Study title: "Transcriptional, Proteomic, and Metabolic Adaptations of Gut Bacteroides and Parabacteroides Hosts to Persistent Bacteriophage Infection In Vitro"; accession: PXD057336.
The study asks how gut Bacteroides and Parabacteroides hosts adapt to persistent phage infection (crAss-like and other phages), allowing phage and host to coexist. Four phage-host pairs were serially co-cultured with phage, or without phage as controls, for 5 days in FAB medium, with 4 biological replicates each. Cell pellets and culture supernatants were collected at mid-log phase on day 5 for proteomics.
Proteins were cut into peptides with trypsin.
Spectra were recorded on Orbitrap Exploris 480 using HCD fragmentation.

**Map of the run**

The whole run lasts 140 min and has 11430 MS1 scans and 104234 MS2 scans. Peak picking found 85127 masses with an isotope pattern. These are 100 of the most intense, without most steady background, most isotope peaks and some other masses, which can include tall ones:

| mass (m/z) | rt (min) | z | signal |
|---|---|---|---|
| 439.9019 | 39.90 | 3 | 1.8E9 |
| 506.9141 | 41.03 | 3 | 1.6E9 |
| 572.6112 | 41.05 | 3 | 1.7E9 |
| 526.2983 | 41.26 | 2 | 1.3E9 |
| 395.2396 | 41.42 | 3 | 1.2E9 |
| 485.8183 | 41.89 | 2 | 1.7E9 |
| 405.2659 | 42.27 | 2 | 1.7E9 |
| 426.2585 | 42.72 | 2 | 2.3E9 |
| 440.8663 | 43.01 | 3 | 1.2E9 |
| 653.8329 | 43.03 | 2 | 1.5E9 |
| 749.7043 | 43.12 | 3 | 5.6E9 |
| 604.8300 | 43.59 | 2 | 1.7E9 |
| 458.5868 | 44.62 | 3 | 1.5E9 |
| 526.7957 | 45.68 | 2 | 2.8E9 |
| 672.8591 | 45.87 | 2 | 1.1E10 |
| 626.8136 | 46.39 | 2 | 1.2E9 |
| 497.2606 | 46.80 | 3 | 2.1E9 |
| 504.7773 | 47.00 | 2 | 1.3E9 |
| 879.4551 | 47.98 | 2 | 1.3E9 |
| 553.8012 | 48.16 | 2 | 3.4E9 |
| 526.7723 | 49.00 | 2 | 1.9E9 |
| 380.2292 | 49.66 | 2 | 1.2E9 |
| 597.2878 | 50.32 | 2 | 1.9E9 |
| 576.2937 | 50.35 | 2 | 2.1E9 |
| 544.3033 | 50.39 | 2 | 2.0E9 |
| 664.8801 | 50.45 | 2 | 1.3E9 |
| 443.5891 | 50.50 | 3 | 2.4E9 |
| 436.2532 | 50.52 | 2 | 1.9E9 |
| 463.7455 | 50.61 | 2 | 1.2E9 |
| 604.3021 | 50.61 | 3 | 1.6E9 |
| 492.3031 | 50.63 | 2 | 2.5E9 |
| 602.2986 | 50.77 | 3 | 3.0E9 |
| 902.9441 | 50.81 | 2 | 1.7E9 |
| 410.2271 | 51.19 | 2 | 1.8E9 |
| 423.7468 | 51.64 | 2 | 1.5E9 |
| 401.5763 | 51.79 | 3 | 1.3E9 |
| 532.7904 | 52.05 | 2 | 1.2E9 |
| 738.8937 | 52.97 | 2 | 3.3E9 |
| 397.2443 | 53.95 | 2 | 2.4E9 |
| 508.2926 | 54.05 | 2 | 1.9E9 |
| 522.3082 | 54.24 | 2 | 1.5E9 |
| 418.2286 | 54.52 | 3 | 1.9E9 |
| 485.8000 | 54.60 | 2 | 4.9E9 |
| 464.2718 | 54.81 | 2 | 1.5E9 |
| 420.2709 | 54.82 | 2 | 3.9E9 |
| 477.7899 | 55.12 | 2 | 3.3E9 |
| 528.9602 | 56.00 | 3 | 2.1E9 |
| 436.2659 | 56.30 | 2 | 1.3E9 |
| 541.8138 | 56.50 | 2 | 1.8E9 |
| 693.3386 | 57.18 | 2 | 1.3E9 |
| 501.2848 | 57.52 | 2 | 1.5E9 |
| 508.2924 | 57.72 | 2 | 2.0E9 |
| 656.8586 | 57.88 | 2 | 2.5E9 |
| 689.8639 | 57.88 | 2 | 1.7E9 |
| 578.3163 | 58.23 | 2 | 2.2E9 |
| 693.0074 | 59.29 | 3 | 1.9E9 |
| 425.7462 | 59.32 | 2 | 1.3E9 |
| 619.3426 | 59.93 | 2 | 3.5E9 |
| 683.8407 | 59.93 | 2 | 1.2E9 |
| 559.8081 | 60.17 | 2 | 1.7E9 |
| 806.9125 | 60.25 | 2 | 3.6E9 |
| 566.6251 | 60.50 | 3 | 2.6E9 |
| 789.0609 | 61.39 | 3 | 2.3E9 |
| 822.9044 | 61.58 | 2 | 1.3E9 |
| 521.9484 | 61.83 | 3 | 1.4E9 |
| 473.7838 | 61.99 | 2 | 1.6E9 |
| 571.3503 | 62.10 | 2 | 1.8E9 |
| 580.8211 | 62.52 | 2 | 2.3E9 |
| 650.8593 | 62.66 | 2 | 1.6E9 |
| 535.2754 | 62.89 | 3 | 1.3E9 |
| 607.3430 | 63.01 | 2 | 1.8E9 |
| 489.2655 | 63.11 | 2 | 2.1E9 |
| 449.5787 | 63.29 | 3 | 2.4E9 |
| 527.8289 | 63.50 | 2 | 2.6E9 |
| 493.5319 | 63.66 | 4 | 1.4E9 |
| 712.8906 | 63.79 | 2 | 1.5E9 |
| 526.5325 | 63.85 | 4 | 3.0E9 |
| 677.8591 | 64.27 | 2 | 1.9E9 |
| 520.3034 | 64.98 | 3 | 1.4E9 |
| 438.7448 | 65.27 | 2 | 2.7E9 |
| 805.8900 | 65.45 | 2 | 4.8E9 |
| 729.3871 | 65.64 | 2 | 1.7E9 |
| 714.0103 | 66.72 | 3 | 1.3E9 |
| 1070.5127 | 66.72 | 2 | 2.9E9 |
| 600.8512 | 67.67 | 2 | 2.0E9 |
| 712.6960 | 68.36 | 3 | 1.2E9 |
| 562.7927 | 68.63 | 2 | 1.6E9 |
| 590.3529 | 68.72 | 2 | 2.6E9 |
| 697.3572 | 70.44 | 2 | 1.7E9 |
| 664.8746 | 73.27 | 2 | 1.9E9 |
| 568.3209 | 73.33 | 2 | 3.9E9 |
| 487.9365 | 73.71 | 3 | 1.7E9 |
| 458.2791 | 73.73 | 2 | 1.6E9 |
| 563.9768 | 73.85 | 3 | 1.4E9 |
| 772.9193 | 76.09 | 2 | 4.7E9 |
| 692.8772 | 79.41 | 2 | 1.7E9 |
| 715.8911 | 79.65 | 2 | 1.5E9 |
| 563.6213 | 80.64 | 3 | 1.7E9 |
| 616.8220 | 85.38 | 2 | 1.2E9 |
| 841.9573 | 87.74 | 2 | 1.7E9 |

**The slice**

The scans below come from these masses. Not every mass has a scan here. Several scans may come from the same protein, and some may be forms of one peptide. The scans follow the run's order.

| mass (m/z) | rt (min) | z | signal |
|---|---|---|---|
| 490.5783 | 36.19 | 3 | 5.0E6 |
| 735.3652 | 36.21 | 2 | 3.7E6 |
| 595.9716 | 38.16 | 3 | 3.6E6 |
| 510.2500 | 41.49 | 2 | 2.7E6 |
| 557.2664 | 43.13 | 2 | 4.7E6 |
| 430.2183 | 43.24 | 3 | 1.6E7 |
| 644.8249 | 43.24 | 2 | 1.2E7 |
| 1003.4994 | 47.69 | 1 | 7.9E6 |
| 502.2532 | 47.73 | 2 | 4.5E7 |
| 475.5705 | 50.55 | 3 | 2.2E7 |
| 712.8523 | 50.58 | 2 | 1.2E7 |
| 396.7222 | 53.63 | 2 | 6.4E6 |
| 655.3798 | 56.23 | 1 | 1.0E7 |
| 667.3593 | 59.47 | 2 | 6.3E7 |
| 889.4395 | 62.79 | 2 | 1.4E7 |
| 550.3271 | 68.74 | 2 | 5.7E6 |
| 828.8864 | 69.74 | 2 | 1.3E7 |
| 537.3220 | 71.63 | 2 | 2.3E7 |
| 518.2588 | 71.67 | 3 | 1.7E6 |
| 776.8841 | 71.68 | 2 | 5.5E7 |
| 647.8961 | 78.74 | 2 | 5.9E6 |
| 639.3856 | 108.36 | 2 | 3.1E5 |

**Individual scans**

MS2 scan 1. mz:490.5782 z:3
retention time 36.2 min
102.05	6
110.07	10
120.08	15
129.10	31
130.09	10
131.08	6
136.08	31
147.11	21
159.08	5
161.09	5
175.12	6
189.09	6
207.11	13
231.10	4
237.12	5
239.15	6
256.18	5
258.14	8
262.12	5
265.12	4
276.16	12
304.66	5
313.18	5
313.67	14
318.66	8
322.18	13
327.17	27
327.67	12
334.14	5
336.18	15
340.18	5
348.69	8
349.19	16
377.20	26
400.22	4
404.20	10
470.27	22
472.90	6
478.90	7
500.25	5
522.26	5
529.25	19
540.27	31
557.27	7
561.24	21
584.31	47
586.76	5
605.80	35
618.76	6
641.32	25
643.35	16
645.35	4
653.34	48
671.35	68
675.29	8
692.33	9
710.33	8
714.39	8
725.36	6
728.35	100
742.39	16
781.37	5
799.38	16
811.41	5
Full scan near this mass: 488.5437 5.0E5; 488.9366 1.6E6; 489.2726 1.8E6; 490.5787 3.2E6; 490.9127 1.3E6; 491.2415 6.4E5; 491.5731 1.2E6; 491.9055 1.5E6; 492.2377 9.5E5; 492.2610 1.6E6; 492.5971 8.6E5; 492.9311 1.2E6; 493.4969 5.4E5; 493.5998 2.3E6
Peak annotations: 728.35 (y6); 671.35 (b6); 653.34 (b6-H2O); 584.31 (b5); 136.08 (immonium Y); 129.10 (y1-H2O); 540.27 (y4); 327.17 (b6-H2O^2+); 377.20 (y3); 641.32 (y5); 470.27 (b4); 147.11 (y1); 799.38 (y7); 643.35 (a6); 742.39 (b7); 120.08 (b2-NH3^2+); 336.18 (b6^2+); 276.16 (y2); 130.09 (y1-NH3); 710.33 (y6-H2O); 258.14 (y2-H2O); 714.39 (a7); 189.09 (internal-ST); 102.05 (immonium E); 131.08 (internal-SA-CO); 725.36 (b7-NH3); 239.15 (b2-NH3); 781.37 (y7-H2O); 811.41 (b8-H2O); 159.08 (internal-SA); 161.09 (internal-ST-CO); 256.18 (b2); 237.12 (internal-TY-CO); 522.26 (y4-H2O); 231.10 (internal-TE); 265.12 (internal-TY)
Call: VRVDNSASTYTEK
Confidence in the match: 99%

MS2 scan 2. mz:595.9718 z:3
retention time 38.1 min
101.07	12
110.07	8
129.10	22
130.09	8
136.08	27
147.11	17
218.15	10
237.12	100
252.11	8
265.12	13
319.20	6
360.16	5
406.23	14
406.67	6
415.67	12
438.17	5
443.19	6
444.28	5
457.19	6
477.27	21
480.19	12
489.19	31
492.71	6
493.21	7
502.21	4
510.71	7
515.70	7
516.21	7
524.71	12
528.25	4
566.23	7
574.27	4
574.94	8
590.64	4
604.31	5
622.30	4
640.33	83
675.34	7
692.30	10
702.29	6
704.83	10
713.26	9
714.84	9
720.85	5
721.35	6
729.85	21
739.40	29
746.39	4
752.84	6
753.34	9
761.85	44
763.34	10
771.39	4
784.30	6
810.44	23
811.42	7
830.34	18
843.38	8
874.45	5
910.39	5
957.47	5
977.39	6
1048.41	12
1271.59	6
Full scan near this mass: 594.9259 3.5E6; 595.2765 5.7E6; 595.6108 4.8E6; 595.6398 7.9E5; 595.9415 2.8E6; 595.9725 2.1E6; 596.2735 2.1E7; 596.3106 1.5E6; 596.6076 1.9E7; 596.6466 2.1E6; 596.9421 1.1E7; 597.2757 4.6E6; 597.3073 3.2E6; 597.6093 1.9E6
Peak annotations: none made
Call: no reliable match
Seems to contain ions of: TYGGHGEQM[+15.9949]AVYASTAK (3+), giving 147.11 (y1); 218.15 (y2); 265.12 (b2); 319.20 (y3); 406.23 (y4); 477.27 (y5); 640.33 (y6); 739.40 (y7); 810.44 (y8); 830.34 (b8); 957.47 (y9); 1048.41 (b10); 1271.59 (y12)

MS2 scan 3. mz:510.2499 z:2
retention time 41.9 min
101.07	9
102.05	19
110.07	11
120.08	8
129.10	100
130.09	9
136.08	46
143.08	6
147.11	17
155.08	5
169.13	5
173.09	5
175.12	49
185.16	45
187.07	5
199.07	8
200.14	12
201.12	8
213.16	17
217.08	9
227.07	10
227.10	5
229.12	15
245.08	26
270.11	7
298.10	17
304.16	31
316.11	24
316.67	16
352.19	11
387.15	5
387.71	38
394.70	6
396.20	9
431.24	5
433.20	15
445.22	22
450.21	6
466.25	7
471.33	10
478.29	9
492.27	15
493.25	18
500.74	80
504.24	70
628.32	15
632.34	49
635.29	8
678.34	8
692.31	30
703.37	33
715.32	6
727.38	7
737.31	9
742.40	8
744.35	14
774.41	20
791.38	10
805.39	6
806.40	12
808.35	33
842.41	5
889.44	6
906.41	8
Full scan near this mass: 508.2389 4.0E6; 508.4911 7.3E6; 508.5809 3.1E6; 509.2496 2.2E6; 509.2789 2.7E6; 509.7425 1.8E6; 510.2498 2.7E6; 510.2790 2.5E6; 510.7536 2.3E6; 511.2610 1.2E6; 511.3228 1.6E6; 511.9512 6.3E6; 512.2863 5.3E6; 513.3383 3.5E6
Peak annotations: 175.12 (y1); 692.31 (y7); 229.12 (b2); 628.32 (y7-CH4SO); 791.38 (y8); 396.20 (y8^2+); 101.07 (immonium Q); 906.41 (y9); 201.12 (a2); 635.29 (y6); 727.38 (y8-CH4SO); 431.24 (y4); 842.41 (y9-CH4SO)
Call: LDVGGM[+15.9949]GQAR
Confidence in the match: 90%

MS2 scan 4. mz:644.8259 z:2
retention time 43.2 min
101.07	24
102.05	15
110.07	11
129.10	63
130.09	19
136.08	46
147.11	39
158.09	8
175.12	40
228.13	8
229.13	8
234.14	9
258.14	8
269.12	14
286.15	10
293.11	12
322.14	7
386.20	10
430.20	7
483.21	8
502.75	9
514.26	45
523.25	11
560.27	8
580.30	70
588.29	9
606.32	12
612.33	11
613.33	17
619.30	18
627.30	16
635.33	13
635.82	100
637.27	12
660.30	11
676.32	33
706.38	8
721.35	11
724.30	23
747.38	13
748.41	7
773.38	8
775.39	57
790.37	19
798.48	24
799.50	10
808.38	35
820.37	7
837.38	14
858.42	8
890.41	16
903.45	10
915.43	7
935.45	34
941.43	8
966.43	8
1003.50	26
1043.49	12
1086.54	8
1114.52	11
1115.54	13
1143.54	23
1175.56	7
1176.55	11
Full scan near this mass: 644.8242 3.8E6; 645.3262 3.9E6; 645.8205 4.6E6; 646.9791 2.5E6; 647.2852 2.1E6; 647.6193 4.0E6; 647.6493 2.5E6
Peak annotations: 635.82 (parent-H2O^2+); 580.30 (y11^2+); 775.39 (y8); 514.26 (b4); 175.12 (y1); 676.32 (y7); 1003.50 (y10); 101.07 (immonium Q); 619.30 (y6); 613.33 (b5); 890.41 (y9); 102.05 (a1); 269.12 (b2-NH3); 1043.49 (b10); 1114.52 (b11); 286.15 (b2); 229.13 (y2-NH3); 858.42 (b8); 1086.54 (a11); 158.09 (y1-NH3); 915.43 (b9)
Call: ERLDVGGMGQAR
Confidence in the match: 99%

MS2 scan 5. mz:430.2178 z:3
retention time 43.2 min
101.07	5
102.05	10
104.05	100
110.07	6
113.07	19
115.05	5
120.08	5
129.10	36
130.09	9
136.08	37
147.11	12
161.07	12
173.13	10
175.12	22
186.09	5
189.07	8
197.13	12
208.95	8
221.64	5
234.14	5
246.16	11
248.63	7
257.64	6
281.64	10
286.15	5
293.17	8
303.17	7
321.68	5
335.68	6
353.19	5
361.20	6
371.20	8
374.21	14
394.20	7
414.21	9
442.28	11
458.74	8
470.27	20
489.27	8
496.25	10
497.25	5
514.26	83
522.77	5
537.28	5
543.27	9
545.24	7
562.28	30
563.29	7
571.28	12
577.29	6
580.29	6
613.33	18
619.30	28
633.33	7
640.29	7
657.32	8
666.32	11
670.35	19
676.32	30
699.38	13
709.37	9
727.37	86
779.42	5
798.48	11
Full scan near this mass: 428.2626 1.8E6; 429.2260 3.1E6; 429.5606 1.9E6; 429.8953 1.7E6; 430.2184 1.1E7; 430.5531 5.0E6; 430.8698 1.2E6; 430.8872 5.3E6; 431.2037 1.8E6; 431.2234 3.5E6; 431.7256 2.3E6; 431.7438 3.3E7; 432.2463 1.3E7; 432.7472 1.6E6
The same neutral mass as scan 4, at another charge and at about the same time. Recurring here: that scan's b2, b4, b5, y1, y6 and y7.
Peak annotations: 104.05 (immonium M); 727.37 (b7); 514.26 (b4); 676.32 (y7); 562.28 (y5); 619.30 (y6); 175.12 (y1); 670.35 (b6); 613.33 (b5); 374.21 (y3); 699.38 (a7); 161.07 (internal-GM-CO); 246.16 (y2); 496.25 (b4-H2O); 102.05 (a1); 281.64 (y5^2+); 414.21 (y4-NH3); 709.37 (b7-H2O); 189.07 (internal-GM); 248.63 (b4-H2O^2+); 545.24 (y5-NH3); 335.68 (b6^2+); 115.05 (internal-GG); 101.07 (immonium Q); 186.09 (internal-GQ); 286.15 (b2)
Call: ERLDVGGMGQAR
Confidence in the match: 99%

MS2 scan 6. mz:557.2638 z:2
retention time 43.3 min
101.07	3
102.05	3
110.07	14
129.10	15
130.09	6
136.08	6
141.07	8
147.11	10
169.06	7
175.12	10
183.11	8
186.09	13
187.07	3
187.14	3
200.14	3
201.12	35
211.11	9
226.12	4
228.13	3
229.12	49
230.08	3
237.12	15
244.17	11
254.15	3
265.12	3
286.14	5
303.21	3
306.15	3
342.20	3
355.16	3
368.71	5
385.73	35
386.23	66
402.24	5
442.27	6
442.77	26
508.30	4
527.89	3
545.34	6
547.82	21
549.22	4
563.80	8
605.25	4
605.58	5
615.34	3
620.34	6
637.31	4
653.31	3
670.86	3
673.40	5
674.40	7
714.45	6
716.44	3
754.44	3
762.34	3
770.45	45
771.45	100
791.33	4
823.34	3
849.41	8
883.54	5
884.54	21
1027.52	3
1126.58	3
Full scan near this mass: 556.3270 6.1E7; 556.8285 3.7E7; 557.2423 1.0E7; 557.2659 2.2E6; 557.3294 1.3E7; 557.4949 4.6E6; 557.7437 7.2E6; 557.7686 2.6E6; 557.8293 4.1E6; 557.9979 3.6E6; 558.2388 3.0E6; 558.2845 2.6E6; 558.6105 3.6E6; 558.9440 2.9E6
Peak annotations: 129.10 (y1-H2O); 237.12 (a2); 244.17 (y2); 147.11 (y1); 849.41 (y7); 136.08 (immonium Y); 130.09 (y1-NH3); 265.12 (b2); 101.07 (immonium Q)
Call: TYNQTFDPK
Confidence in the match: 90%
Probable co-eluting peptide: EVLPQEIKR (2+), giving 175.12 (y1); 229.12 (b2); 303.21 (y2); 342.20 (b3); 545.34 (y4); 673.40 (y5); 770.45 (y6); 883.54 (y7)

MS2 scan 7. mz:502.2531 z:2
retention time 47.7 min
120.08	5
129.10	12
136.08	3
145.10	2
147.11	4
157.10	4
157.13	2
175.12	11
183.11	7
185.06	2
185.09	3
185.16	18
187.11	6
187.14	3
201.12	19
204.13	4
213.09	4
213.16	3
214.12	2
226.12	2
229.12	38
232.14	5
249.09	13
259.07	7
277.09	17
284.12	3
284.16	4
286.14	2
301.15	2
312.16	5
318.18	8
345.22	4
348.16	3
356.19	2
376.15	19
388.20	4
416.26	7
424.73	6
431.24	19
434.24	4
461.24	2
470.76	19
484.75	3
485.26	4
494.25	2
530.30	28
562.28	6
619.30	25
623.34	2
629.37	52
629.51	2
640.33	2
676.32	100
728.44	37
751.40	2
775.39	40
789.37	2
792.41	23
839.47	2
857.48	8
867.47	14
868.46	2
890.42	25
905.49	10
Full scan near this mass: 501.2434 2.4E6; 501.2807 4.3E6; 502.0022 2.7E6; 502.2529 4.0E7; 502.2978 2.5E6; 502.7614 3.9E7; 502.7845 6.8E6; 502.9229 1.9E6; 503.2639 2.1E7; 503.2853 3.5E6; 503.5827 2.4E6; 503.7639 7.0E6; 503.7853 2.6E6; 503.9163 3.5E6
Against scan 3, this peptide measures about 15.99 Da lighter. Shared peaks include that scan's b2, y1 and y4. Shifted by that mass, divided by the ion's charge: that scan's y6 to 619.30, y7 to 676.32, y8 to 775.39, y8^2+ to 388.20, y9 to 890.42.
Peak annotations: 676.32 (y7); 775.39 (y8); 229.12 (b2); 890.42 (y9); 619.30 (y6); 431.24 (y4); 201.12 (a2); 129.10 (internal-VG-CO); 175.12 (y1); 562.28 (y5); 388.20 (y8^2+); 157.10 (internal-VG); 214.12 (internal-VGG)
Call: LDVGGMGQAR
Confidence in the match: 99%
Probable co-eluting peptide: M[+15.9949]EVVNALGR (2+), giving 232.14 (y2); 277.09 (b2); 345.22 (y3); 376.15 (b3); 416.26 (y4); 530.30 (y5); 629.37 (y6); 728.44 (y7); 857.48 (y8)

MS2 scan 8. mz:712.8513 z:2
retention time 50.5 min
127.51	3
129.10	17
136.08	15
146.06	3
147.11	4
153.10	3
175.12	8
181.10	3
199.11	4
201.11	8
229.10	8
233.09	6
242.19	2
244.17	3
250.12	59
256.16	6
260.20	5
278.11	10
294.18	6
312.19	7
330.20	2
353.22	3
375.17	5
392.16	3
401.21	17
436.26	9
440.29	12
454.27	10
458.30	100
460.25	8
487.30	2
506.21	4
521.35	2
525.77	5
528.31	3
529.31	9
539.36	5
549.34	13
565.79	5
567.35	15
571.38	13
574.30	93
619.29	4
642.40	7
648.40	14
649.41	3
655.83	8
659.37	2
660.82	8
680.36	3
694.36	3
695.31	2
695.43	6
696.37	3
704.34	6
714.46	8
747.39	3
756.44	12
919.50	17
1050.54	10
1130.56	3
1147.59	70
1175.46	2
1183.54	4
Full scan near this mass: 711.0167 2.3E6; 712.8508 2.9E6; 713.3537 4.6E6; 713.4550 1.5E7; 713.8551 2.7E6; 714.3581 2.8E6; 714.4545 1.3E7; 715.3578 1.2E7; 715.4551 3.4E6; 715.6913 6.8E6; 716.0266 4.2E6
Peak annotations: 574.30 (y9^2+); 1147.59 (y9); 250.12 (a2); 919.50 (y7); 401.21 (y3); 136.08 (immonium Y); 756.44 (y6); 1050.54 (y8); 278.11 (b2); 529.31 (y4); 655.83 (y10^2+); 175.12 (y1); 201.11 (internal-PM-CO); 229.10 (internal-PM); 460.25 (y7^2+); 642.40 (y5); 704.34 (parent-NH3^2+); 565.79 (y9-NH3^2+); 525.77 (y8^2+); 375.17 (b3); 506.21 (b4); 619.29 (internal-PMYNL); 747.39 (internal-PMYNLK); 392.16 (internal-YPM); 1130.56 (y9-NH3); 242.19 (internal-LK)
Call: NYPMYNLKPER
Confidence in the match: 99%

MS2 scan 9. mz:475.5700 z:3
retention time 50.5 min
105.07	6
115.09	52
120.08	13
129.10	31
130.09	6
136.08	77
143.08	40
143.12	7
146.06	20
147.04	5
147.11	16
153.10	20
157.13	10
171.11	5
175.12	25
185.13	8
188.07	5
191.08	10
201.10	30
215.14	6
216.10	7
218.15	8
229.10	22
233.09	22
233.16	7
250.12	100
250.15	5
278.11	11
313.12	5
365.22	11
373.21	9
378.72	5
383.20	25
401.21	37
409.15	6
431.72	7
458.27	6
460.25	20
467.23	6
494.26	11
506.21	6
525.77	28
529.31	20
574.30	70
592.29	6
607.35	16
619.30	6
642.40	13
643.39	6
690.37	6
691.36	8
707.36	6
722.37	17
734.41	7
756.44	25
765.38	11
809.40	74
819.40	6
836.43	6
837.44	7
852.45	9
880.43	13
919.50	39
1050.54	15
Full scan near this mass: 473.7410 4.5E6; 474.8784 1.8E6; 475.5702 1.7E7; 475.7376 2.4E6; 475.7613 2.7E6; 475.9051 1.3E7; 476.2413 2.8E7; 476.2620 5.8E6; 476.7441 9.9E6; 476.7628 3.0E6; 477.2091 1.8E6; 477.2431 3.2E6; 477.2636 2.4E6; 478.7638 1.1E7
Same neutral mass as scan 8, at another charge and at about the same time. Shared peaks include scan 8's y4, y5, y6, y7, y7^2+, y8, y8^2+ and y9^2+.
Peak annotations: 250.12 (a2); 136.08 (immonium Y); 574.30 (y9^2+); 919.50 (y7); 401.21 (y3); 201.10 (internal-PM-CO); 525.77 (y8^2+); 756.44 (y6); 175.12 (y1); 383.20 (y3-H2O); 229.10 (internal-PM); 529.31 (y4); 460.25 (y7^2+); 1050.54 (y8); 642.40 (y5); 278.11 (b2); 506.21 (b4); 409.15 (internal-MYN); 378.72 (y6^2+)
Call: NYPMYNLKPER
Confidence in the match: 99%
Probable co-eluting peptide: AASDLEFAK (2+), giving 143.08 (b2); 147.11 (y1); 218.15 (y2); 365.22 (y3); 494.26 (y4); 607.35 (y5); 722.37 (y6); 809.40 (y7); 880.43 (y8)

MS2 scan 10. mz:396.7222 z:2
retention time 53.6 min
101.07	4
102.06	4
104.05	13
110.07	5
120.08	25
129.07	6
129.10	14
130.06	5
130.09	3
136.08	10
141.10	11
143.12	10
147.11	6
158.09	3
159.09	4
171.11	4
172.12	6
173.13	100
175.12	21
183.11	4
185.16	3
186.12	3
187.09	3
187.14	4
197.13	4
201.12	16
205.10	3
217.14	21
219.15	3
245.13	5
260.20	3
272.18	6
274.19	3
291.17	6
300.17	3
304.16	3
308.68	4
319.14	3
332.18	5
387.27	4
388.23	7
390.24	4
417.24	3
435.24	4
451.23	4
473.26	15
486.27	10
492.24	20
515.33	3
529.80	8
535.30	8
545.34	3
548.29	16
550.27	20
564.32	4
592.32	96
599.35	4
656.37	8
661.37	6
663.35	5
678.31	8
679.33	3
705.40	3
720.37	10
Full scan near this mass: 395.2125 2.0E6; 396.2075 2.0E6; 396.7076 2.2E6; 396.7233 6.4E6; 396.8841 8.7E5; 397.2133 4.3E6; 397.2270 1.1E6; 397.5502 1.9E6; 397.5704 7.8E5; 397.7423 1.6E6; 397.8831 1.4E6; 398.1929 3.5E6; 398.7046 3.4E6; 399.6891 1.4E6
Peak annotations: 173.13 (a2); 592.32 (y5); 120.08 (immonium F); 175.12 (y1); 201.12 (b2); 143.12 (internal-LG-CO); 535.30 (y4); 388.23 (y3); 171.11 (internal-LG); 183.11 (b2-H2O); 274.19 (y2); 205.10 (internal-GF); 319.14 (internal-GFN); 705.40 (y6); 158.09 (y1-NH3)
Call: SLGFNVR
Confidence in the match: 99%

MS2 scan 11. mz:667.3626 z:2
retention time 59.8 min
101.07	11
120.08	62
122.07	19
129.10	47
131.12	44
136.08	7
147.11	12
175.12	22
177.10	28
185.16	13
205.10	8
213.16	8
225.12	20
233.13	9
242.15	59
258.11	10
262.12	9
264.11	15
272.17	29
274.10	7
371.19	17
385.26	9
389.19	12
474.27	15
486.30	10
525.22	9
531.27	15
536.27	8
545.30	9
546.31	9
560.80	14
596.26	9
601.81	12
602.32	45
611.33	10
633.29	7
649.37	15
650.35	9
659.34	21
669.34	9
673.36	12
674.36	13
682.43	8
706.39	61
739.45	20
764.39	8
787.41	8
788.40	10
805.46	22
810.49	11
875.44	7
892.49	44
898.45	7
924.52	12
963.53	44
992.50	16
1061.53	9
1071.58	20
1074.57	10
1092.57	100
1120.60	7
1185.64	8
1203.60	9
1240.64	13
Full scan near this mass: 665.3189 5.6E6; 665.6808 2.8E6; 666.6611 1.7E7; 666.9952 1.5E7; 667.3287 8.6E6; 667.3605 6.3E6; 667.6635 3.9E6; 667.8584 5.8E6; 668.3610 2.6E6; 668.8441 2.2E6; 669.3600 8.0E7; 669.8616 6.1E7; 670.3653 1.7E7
Peak annotations: 1092.57 (y10); 706.39 (y6); 242.15 (b2); 963.53 (y9); 892.49 (y8); 272.17 (y2); 805.46 (y7); 175.12 (y1); 225.12 (b2-NH3); 371.19 (b3); 649.37 (y5); 601.81 (y11-H2O^2+); 101.07 (immonium Q); 1074.57 (y10-H2O); 486.30 (y4); 258.11 (internal-QE); 385.26 (y3); 1203.60 (y11-NH3); 136.08 (immonium Y)
Call: LQEASVGYTIPR
Confidence in the match: 99%
Probable co-eluting peptide: GFFNNIKDSTSNAGAAVER (3+), giving 205.10 (b2); 474.27 (y4); 545.30 (y5); 602.32 (y6); 673.36 (y7); 787.41 (y8)

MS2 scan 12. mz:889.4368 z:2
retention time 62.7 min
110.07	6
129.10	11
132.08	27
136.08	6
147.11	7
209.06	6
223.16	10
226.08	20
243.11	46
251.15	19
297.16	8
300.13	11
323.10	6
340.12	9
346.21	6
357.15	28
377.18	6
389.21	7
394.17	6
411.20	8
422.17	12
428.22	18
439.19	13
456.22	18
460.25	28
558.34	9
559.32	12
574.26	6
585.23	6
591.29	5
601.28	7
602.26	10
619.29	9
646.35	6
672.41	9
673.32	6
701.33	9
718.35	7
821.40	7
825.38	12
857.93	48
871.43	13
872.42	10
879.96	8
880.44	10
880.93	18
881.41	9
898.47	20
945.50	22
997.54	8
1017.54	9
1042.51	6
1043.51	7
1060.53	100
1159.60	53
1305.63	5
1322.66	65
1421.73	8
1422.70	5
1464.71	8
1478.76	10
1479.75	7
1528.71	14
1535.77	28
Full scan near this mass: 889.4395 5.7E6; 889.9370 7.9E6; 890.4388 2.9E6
Peak annotations: 1060.53 (y10); 1322.66 (y12); 1159.60 (y11); 243.11 (b2); 460.25 (y4); 357.15 (b4); 1535.77 (y15); 945.50 (y9); 226.08 (b2-NH3); 880.93 (parent-NH3^2+); 428.22 (a5); 456.22 (b5); 439.19 (b5-NH3); 559.32 (y5); 129.10 (y1-H2O); 300.13 (b3); 1478.76 (y14); 602.26 (b6-NH3); 701.33 (b7-NH3); 340.12 (b4-NH3); 619.29 (b6); 672.41 (y6); 1421.73 (y13); 1043.51 (y10-NH3); 147.11 (y1); 718.35 (b7); 601.28 (b6-H2O); 136.08 (immonium Y); 377.18 (internal-GGVY); 346.21 (y3); 1042.51 (y10-H2O); 1305.63 (y12-NH3)
Call: NQGGVYVN[+0.9840]GTDLVNAQK
Confidence in the match: 99%

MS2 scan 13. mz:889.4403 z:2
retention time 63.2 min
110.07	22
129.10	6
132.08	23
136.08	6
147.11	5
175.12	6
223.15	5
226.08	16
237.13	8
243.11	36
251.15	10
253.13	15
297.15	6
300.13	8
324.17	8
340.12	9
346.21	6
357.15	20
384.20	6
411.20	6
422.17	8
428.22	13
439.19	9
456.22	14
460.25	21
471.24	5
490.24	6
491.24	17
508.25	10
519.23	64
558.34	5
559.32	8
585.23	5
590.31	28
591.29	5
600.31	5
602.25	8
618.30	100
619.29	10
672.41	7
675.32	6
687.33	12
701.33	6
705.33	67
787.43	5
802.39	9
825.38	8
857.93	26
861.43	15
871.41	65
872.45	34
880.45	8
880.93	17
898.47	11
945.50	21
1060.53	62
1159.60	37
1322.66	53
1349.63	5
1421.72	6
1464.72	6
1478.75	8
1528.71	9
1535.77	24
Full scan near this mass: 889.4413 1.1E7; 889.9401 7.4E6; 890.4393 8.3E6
The same precursor as scan 12 and at about the same time. Shared peaks include that scan's y6, y9, y10, y11, y12, y13, y14 and y15.
Peak annotations: 1060.53 (y10); 1322.66 (y12); 1159.60 (y11); 243.11 (b2); 1535.77 (y15); 945.50 (y9); 460.25 (y4); 357.15 (b4); 226.08 (b2-NH3); 456.22 (b5); 428.22 (a5); 439.19 (b5-NH3); 340.12 (b4-NH3); 602.25 (b6-NH3); 559.32 (y5); 1478.75 (y14); 300.13 (b3); 672.41 (y6); 129.10 (y1-H2O); 701.33 (b7-NH3); 136.08 (immonium Y); 346.21 (y3); 1421.72 (y13); 787.43 (y7); 147.11 (y1)
Call: NQGGVYVN[+0.9840]GTDLVNAQK
Confidence in the match: 99%

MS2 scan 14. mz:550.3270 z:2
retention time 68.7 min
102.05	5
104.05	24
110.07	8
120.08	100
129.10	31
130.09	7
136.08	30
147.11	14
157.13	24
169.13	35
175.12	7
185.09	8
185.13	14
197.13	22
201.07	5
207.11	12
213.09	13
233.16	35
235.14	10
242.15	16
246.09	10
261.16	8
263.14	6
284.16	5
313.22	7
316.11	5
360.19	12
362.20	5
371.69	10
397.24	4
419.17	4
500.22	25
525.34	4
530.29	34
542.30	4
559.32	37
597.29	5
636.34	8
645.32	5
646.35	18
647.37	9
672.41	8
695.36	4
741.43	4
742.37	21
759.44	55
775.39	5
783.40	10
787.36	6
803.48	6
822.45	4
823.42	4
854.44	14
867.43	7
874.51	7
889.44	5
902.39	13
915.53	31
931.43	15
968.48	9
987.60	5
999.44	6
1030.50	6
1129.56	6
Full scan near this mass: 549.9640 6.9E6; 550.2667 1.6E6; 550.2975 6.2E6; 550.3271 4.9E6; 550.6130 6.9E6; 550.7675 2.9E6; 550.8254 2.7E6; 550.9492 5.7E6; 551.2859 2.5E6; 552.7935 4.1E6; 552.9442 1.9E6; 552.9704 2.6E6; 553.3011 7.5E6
Peak annotations: 759.44 (y7); 559.32 (y5); 915.53 (y9); 157.13 (a2); 242.15 (b3); 185.13 (b2); 672.41 (y6); 175.12 (y1); 741.43 (y7-H2O); 397.24 (internal-VSIP); 542.30 (y5-NH3)
Call: ALGVSIPTVSR
Confidence in the match: 99%
Probable co-eluting peptide: SFKPSVIFPDPATNK (3+), giving 147.11 (y1); 261.16 (y2); 362.20 (y3); 530.29 (y5); 645.32 (y6); 646.35 (b6); 742.37 (y7); 889.44 (y8)

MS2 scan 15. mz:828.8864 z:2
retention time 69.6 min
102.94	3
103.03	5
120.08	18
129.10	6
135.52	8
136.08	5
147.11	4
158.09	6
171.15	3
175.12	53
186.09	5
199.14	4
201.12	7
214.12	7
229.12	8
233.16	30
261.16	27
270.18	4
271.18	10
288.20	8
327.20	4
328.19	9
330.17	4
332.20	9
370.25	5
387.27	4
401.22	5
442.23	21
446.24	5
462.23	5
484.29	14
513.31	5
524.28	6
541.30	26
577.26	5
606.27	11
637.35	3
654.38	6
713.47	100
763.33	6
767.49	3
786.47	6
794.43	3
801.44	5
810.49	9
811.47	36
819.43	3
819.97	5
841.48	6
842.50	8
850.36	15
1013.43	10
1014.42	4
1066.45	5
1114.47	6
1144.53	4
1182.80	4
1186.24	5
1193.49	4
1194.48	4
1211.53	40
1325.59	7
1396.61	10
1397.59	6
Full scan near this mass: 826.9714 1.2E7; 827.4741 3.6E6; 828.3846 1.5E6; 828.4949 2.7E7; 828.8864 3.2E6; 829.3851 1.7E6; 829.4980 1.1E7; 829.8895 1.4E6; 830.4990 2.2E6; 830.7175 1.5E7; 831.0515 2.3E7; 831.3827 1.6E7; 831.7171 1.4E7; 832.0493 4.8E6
Peak annotations: 1211.53 (y10); 233.16 (a2); 261.16 (b2); 120.08 (immonium F); 850.36 (y7); 606.27 (y10^2+); 1013.43 (y8); 1396.61 (b12); 332.20 (b3); 1325.59 (y11); 129.10 (y1-H2O); 763.33 (y6); 1114.47 (y9); 462.23 (y4); 446.24 (b4); 136.08 (immonium Y); 577.26 (y5); 147.11 (y1)
Call: FLANPTYSWDNSNK
Confidence in the match: 99%

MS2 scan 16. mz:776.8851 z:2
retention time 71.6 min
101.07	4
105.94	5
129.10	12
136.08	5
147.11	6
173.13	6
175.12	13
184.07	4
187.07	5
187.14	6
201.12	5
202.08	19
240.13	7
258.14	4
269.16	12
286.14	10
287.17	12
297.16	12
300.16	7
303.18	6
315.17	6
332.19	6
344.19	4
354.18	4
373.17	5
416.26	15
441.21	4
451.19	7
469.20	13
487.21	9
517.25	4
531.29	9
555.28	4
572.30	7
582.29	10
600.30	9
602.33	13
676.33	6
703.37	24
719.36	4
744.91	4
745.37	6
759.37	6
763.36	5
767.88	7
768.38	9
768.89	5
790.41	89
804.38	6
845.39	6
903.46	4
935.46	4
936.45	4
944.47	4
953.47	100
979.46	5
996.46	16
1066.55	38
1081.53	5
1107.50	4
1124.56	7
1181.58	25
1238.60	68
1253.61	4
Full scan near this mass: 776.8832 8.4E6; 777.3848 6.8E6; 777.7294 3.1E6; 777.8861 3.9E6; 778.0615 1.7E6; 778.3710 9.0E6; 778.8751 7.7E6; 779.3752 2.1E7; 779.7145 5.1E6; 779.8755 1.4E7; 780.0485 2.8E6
Peak annotations: 953.47 (y8); 790.41 (y7); 1238.60 (y11); 1066.55 (y9); 1181.58 (y10); 703.37 (y6); 202.08 (b3); 416.26 (y3); 469.20 (b6-H2O); 602.33 (y5); 175.12 (y1); 297.16 (b4-H2O); 582.29 (b7-H2O); 286.14 (internal-LGD); 531.29 (y4); 600.30 (b7); 487.21 (b6); 768.38 (parent-H2O^2+ isotope); 240.13 (internal-GSL-H2O); 572.30 (a7); 300.16 (internal-ADL); 767.88 (parent-H2O^2+); 315.17 (b4); 303.18 (y2); 173.13 (internal-SL-CO); 187.07 (internal-AD); 201.12 (internal-SL); 763.36 (b8); 136.08 (immonium Y); 373.17 (internal-SLGD); 184.07 (b3-H2O); 354.18 (b5-H2O); 101.07 (immonium Q); 258.14 (internal-GSL); 936.45 (y8-NH3); 935.46 (y8-H2O)
Call: GGSLGDLYSTADLQR
Confidence in the match: 99%

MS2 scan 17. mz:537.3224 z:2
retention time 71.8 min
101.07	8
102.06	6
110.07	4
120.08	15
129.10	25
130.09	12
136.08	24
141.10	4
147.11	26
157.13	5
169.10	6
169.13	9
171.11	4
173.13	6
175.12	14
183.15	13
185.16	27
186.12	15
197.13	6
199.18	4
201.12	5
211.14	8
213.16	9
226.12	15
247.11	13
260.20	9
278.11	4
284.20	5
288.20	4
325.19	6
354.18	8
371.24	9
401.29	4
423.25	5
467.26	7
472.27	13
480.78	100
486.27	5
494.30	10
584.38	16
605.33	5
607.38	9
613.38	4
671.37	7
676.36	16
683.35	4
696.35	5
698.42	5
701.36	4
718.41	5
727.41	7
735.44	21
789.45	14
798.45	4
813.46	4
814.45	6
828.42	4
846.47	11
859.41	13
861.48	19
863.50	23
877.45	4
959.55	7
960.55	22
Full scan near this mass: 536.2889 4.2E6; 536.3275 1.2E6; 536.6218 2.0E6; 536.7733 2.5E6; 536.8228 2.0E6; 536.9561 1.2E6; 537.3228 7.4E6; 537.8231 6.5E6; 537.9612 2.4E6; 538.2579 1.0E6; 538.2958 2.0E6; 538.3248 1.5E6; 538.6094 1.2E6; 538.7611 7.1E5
Peak annotations: 480.78 (y8^2+); 147.11 (y1); 129.10 (y1-H2O); 863.50 (y7); 960.55 (y8); 735.44 (y6); 120.08 (immonium F); 226.12 (internal-PQ); 472.27 (y8-NH3^2+); 183.15 (a2); 130.09 (y1-NH3); 846.47 (y7-NH3); 494.30 (y4); 607.38 (y5); 260.20 (y2); 101.07 (immonium Q); 211.14 (b2); 354.18 (internal-PQQ); 467.26 (b4); 173.13 (internal-IS-CO); 814.45 (b7); 423.25 (y7-H2O^2+); 718.41 (y6-NH3); 201.12 (internal-IS); 701.36 (internal-PQQISF)
Call: LPQQISFLK
Confidence in the match: 99%
Probable co-eluting peptide: KGEVGSILNEVDPVR (3+), giving 175.12 (y1); 186.12 (b2); 371.24 (y3); 486.27 (y4); 671.37 (b7); 828.42 (y7)

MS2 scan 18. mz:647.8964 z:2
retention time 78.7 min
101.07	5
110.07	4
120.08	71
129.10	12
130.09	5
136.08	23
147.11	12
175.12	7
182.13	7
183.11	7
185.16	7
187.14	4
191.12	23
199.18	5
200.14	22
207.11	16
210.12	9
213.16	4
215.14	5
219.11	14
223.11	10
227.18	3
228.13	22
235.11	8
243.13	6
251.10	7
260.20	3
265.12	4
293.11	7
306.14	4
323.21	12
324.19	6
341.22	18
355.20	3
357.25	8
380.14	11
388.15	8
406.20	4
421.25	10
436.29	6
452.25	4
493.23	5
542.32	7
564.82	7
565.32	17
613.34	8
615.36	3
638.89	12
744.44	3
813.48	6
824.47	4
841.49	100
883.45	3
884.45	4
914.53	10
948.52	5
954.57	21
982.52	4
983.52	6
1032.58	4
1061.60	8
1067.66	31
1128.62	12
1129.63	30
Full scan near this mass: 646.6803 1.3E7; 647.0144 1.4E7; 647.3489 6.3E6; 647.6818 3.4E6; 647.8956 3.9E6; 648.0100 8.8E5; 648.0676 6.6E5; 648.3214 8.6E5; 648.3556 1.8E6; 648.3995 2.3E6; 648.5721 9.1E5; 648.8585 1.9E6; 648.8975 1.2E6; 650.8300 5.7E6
Peak annotations: 841.49 (y7); 1067.66 (y9); 200.14 (a2); 228.13 (b2); 954.57 (y8); 341.22 (b3); 638.89 (parent-H2O^2+); 323.21 (b3-H2O); 421.25 (y7^2+); 210.12 (b2-H2O); 175.12 (y1); 324.19 (b3-NH3); 436.29 (b4-H2O); 101.07 (a1); 824.47 (y7-NH3); 744.44 (y6)
Call: QVIIPTNLQIR
Confidence in the match: 99%
Probable co-eluting peptide: SFFTNTIQPLK (2+), giving 147.11 (y1); 235.11 (b2); 260.20 (y2); 357.25 (y3); 813.48 (y7); 914.53 (y8); 1061.60 (y9)

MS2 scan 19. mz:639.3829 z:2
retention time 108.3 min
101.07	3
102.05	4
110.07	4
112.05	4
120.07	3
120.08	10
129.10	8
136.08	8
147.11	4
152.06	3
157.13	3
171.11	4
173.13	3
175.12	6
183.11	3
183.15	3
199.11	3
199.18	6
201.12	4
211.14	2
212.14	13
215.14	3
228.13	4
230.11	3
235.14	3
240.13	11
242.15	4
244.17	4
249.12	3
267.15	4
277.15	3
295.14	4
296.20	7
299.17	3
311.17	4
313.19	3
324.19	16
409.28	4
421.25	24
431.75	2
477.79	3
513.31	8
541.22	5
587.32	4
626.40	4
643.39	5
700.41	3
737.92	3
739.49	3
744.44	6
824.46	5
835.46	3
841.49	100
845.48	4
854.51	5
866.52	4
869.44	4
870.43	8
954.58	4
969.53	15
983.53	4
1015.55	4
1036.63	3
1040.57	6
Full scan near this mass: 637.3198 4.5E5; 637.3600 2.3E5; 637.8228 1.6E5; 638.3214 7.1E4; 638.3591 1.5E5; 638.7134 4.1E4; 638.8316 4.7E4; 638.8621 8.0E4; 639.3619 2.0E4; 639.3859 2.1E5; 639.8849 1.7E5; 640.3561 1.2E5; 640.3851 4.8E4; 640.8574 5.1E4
Relative to scan 18, this peptide measures about 17.03 Da lighter. The peaks in common include that scan's y1, y6, y7, y7^2+ and y8. Shifted by that mass: that scan's b3 to 324.19.
Peak annotations: 841.49 (y7); 421.25 (y7^2+); 324.19 (b3); 296.20 (a3); 744.44 (y6); 175.12 (y1); 643.39 (y5); 824.46 (y7-NH3); 845.48 (b8-NH3); 242.15 (internal-LQ); 171.11 (internal-PT-CO); 228.13 (internal-NL); 954.58 (y8); 183.11 (a2); 101.07 (immonium Q); 183.15 (internal-IP-CO); 199.11 (internal-PT); 477.79 (y8^2+); 211.14 (internal-IP)
Call: [-17.0265]-QVIIPTNLQIR
Confidence in the match: 99%

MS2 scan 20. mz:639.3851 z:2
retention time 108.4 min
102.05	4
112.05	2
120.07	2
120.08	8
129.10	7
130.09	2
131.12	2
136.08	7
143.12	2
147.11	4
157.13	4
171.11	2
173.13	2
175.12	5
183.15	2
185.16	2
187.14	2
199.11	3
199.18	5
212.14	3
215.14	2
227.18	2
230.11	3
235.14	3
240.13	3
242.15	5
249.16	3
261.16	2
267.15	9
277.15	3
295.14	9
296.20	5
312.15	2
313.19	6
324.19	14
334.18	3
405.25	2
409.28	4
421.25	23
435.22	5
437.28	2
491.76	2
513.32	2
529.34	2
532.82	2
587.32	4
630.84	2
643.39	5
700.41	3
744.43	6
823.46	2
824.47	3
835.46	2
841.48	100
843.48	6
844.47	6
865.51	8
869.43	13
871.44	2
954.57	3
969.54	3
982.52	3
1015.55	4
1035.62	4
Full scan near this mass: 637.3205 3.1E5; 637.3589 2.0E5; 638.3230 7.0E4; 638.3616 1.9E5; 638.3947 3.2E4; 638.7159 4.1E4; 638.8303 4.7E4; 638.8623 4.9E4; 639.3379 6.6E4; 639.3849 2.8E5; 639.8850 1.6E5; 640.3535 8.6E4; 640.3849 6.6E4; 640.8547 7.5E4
Same precursor as scan 19 and at about the same time. Recurring here: that scan's b3, y1, y5, y6, y7, y7^2+ and y8.
Peak annotations: 841.48 (y7); 421.25 (y7^2+); 324.19 (b3); 744.43 (y6); 242.15 (internal-LQ); 199.18 (internal-II-CO); 643.39 (y5); 296.20 (a3); 175.12 (y1); 409.28 (a4); 824.47 (y7-NH3); 954.57 (y8); 199.11 (internal-PT); 171.11 (internal-PT-CO); 437.28 (b4); 227.18 (internal-II); 529.34 (y4)
Call: [-17.0265]-QVIIPTNLQIR
Confidence in the match: 99%

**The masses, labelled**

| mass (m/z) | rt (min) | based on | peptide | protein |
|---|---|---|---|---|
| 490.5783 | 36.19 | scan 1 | VRVDNSASTYTEK | SusC/RagA family TonB-linked outer membrane protein (A0A3E4L0X7) |
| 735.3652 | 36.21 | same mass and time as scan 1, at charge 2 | VRVDNSASTYTEK | SusC/RagA family TonB-linked outer membrane protein (A0A3E4L0X7) |
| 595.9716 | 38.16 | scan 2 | no label | - |
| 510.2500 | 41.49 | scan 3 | LDVGGM[+15.9949]GQAR | SusC/RagA family TonB-linked outer membrane protein (A0A3E4L0X7) |
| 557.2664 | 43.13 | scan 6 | TYNQTFDPK | SusC/RagA family TonB-linked outer membrane protein (A0A3E4L0X7) |
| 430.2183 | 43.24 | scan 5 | ERLDVGGMGQAR | SusC/RagA family TonB-linked outer membrane protein (A0A3E4L0X7) |
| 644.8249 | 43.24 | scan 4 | ERLDVGGMGQAR | SusC/RagA family TonB-linked outer membrane protein (A0A3E4L0X7) |
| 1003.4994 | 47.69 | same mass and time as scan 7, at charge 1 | LDVGGMGQAR | SusC/RagA family TonB-linked outer membrane protein (A0A3E4L0X7) |
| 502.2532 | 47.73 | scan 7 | LDVGGMGQAR | SusC/RagA family TonB-linked outer membrane protein (A0A3E4L0X7) |
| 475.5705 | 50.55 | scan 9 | NYPMYNLKPER | SusC/RagA family TonB-linked outer membrane protein (A0A3E4L0X7) |
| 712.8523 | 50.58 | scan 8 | NYPMYNLKPER | SusC/RagA family TonB-linked outer membrane protein (A0A3E4L0X7) |
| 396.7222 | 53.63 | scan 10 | SLGFNVR | SusC/RagA family TonB-linked outer membrane protein (A0A3E4L0X7) |
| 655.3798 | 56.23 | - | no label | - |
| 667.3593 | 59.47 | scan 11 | LQEASVGYTIPR | SusC/RagA family TonB-linked outer membrane protein (A0A3E4L0X7) |
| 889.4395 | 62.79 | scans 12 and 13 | NQGGVYVN[+0.9840]GTDLVNAQK | SusC/RagA family TonB-linked outer membrane protein (A0A3E4L0X7) |
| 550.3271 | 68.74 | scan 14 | ALGVSIPTVSR | LacI family transcriptional regulator (A0AB37M7R6) |
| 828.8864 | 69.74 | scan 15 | FLANPTYSWDNSNK | SusC/RagA family TonB-linked outer membrane protein (A0A3E4L0X7) |
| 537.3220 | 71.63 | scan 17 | LPQQISFLK | SusC/RagA family TonB-linked outer membrane protein (A0A3E4L0X7) |
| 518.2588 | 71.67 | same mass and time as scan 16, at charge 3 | GGSLGDLYSTADLQR | SusC/RagA family TonB-linked outer membrane protein (A0A3E4L0X7) |
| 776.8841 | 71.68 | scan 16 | GGSLGDLYSTADLQR | SusC/RagA family TonB-linked outer membrane protein (A0A3E4L0X7) |
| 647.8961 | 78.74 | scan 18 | QVIIPTNLQIR | LacI family transcriptional regulator (A0AB37M7R6) |
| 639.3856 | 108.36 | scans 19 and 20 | [-17.0265]-QVIIPTNLQIR | LacI family transcriptional regulator (A0AB37M7R6) |

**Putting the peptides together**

- Scans 1, 3, 4, 5, 6, 7, 8, 9, 10, 11, 12, 13, 15, 16 and 17: 11 peptides of SusC/RagA family TonB-linked outer membrane protein (DWZ32_19145, A0A3E4L0X7, Bacteroides intestinalis). These scans cover residues 567-579, 733-741, 756-769, 776-786, 813-821, 890-901, 907-921, 1002-1018, 1042-1053 and 1105-1111 of its 1114 residues.
- Scans 14, 18, 19 and 20: 2 peptides of LacI family transcriptional regulator (DWZ32_20660, A0AB37M7R6, Bacteroides intestinalis). These scans cover residues 15-25 and 322-332 of its 338 residues.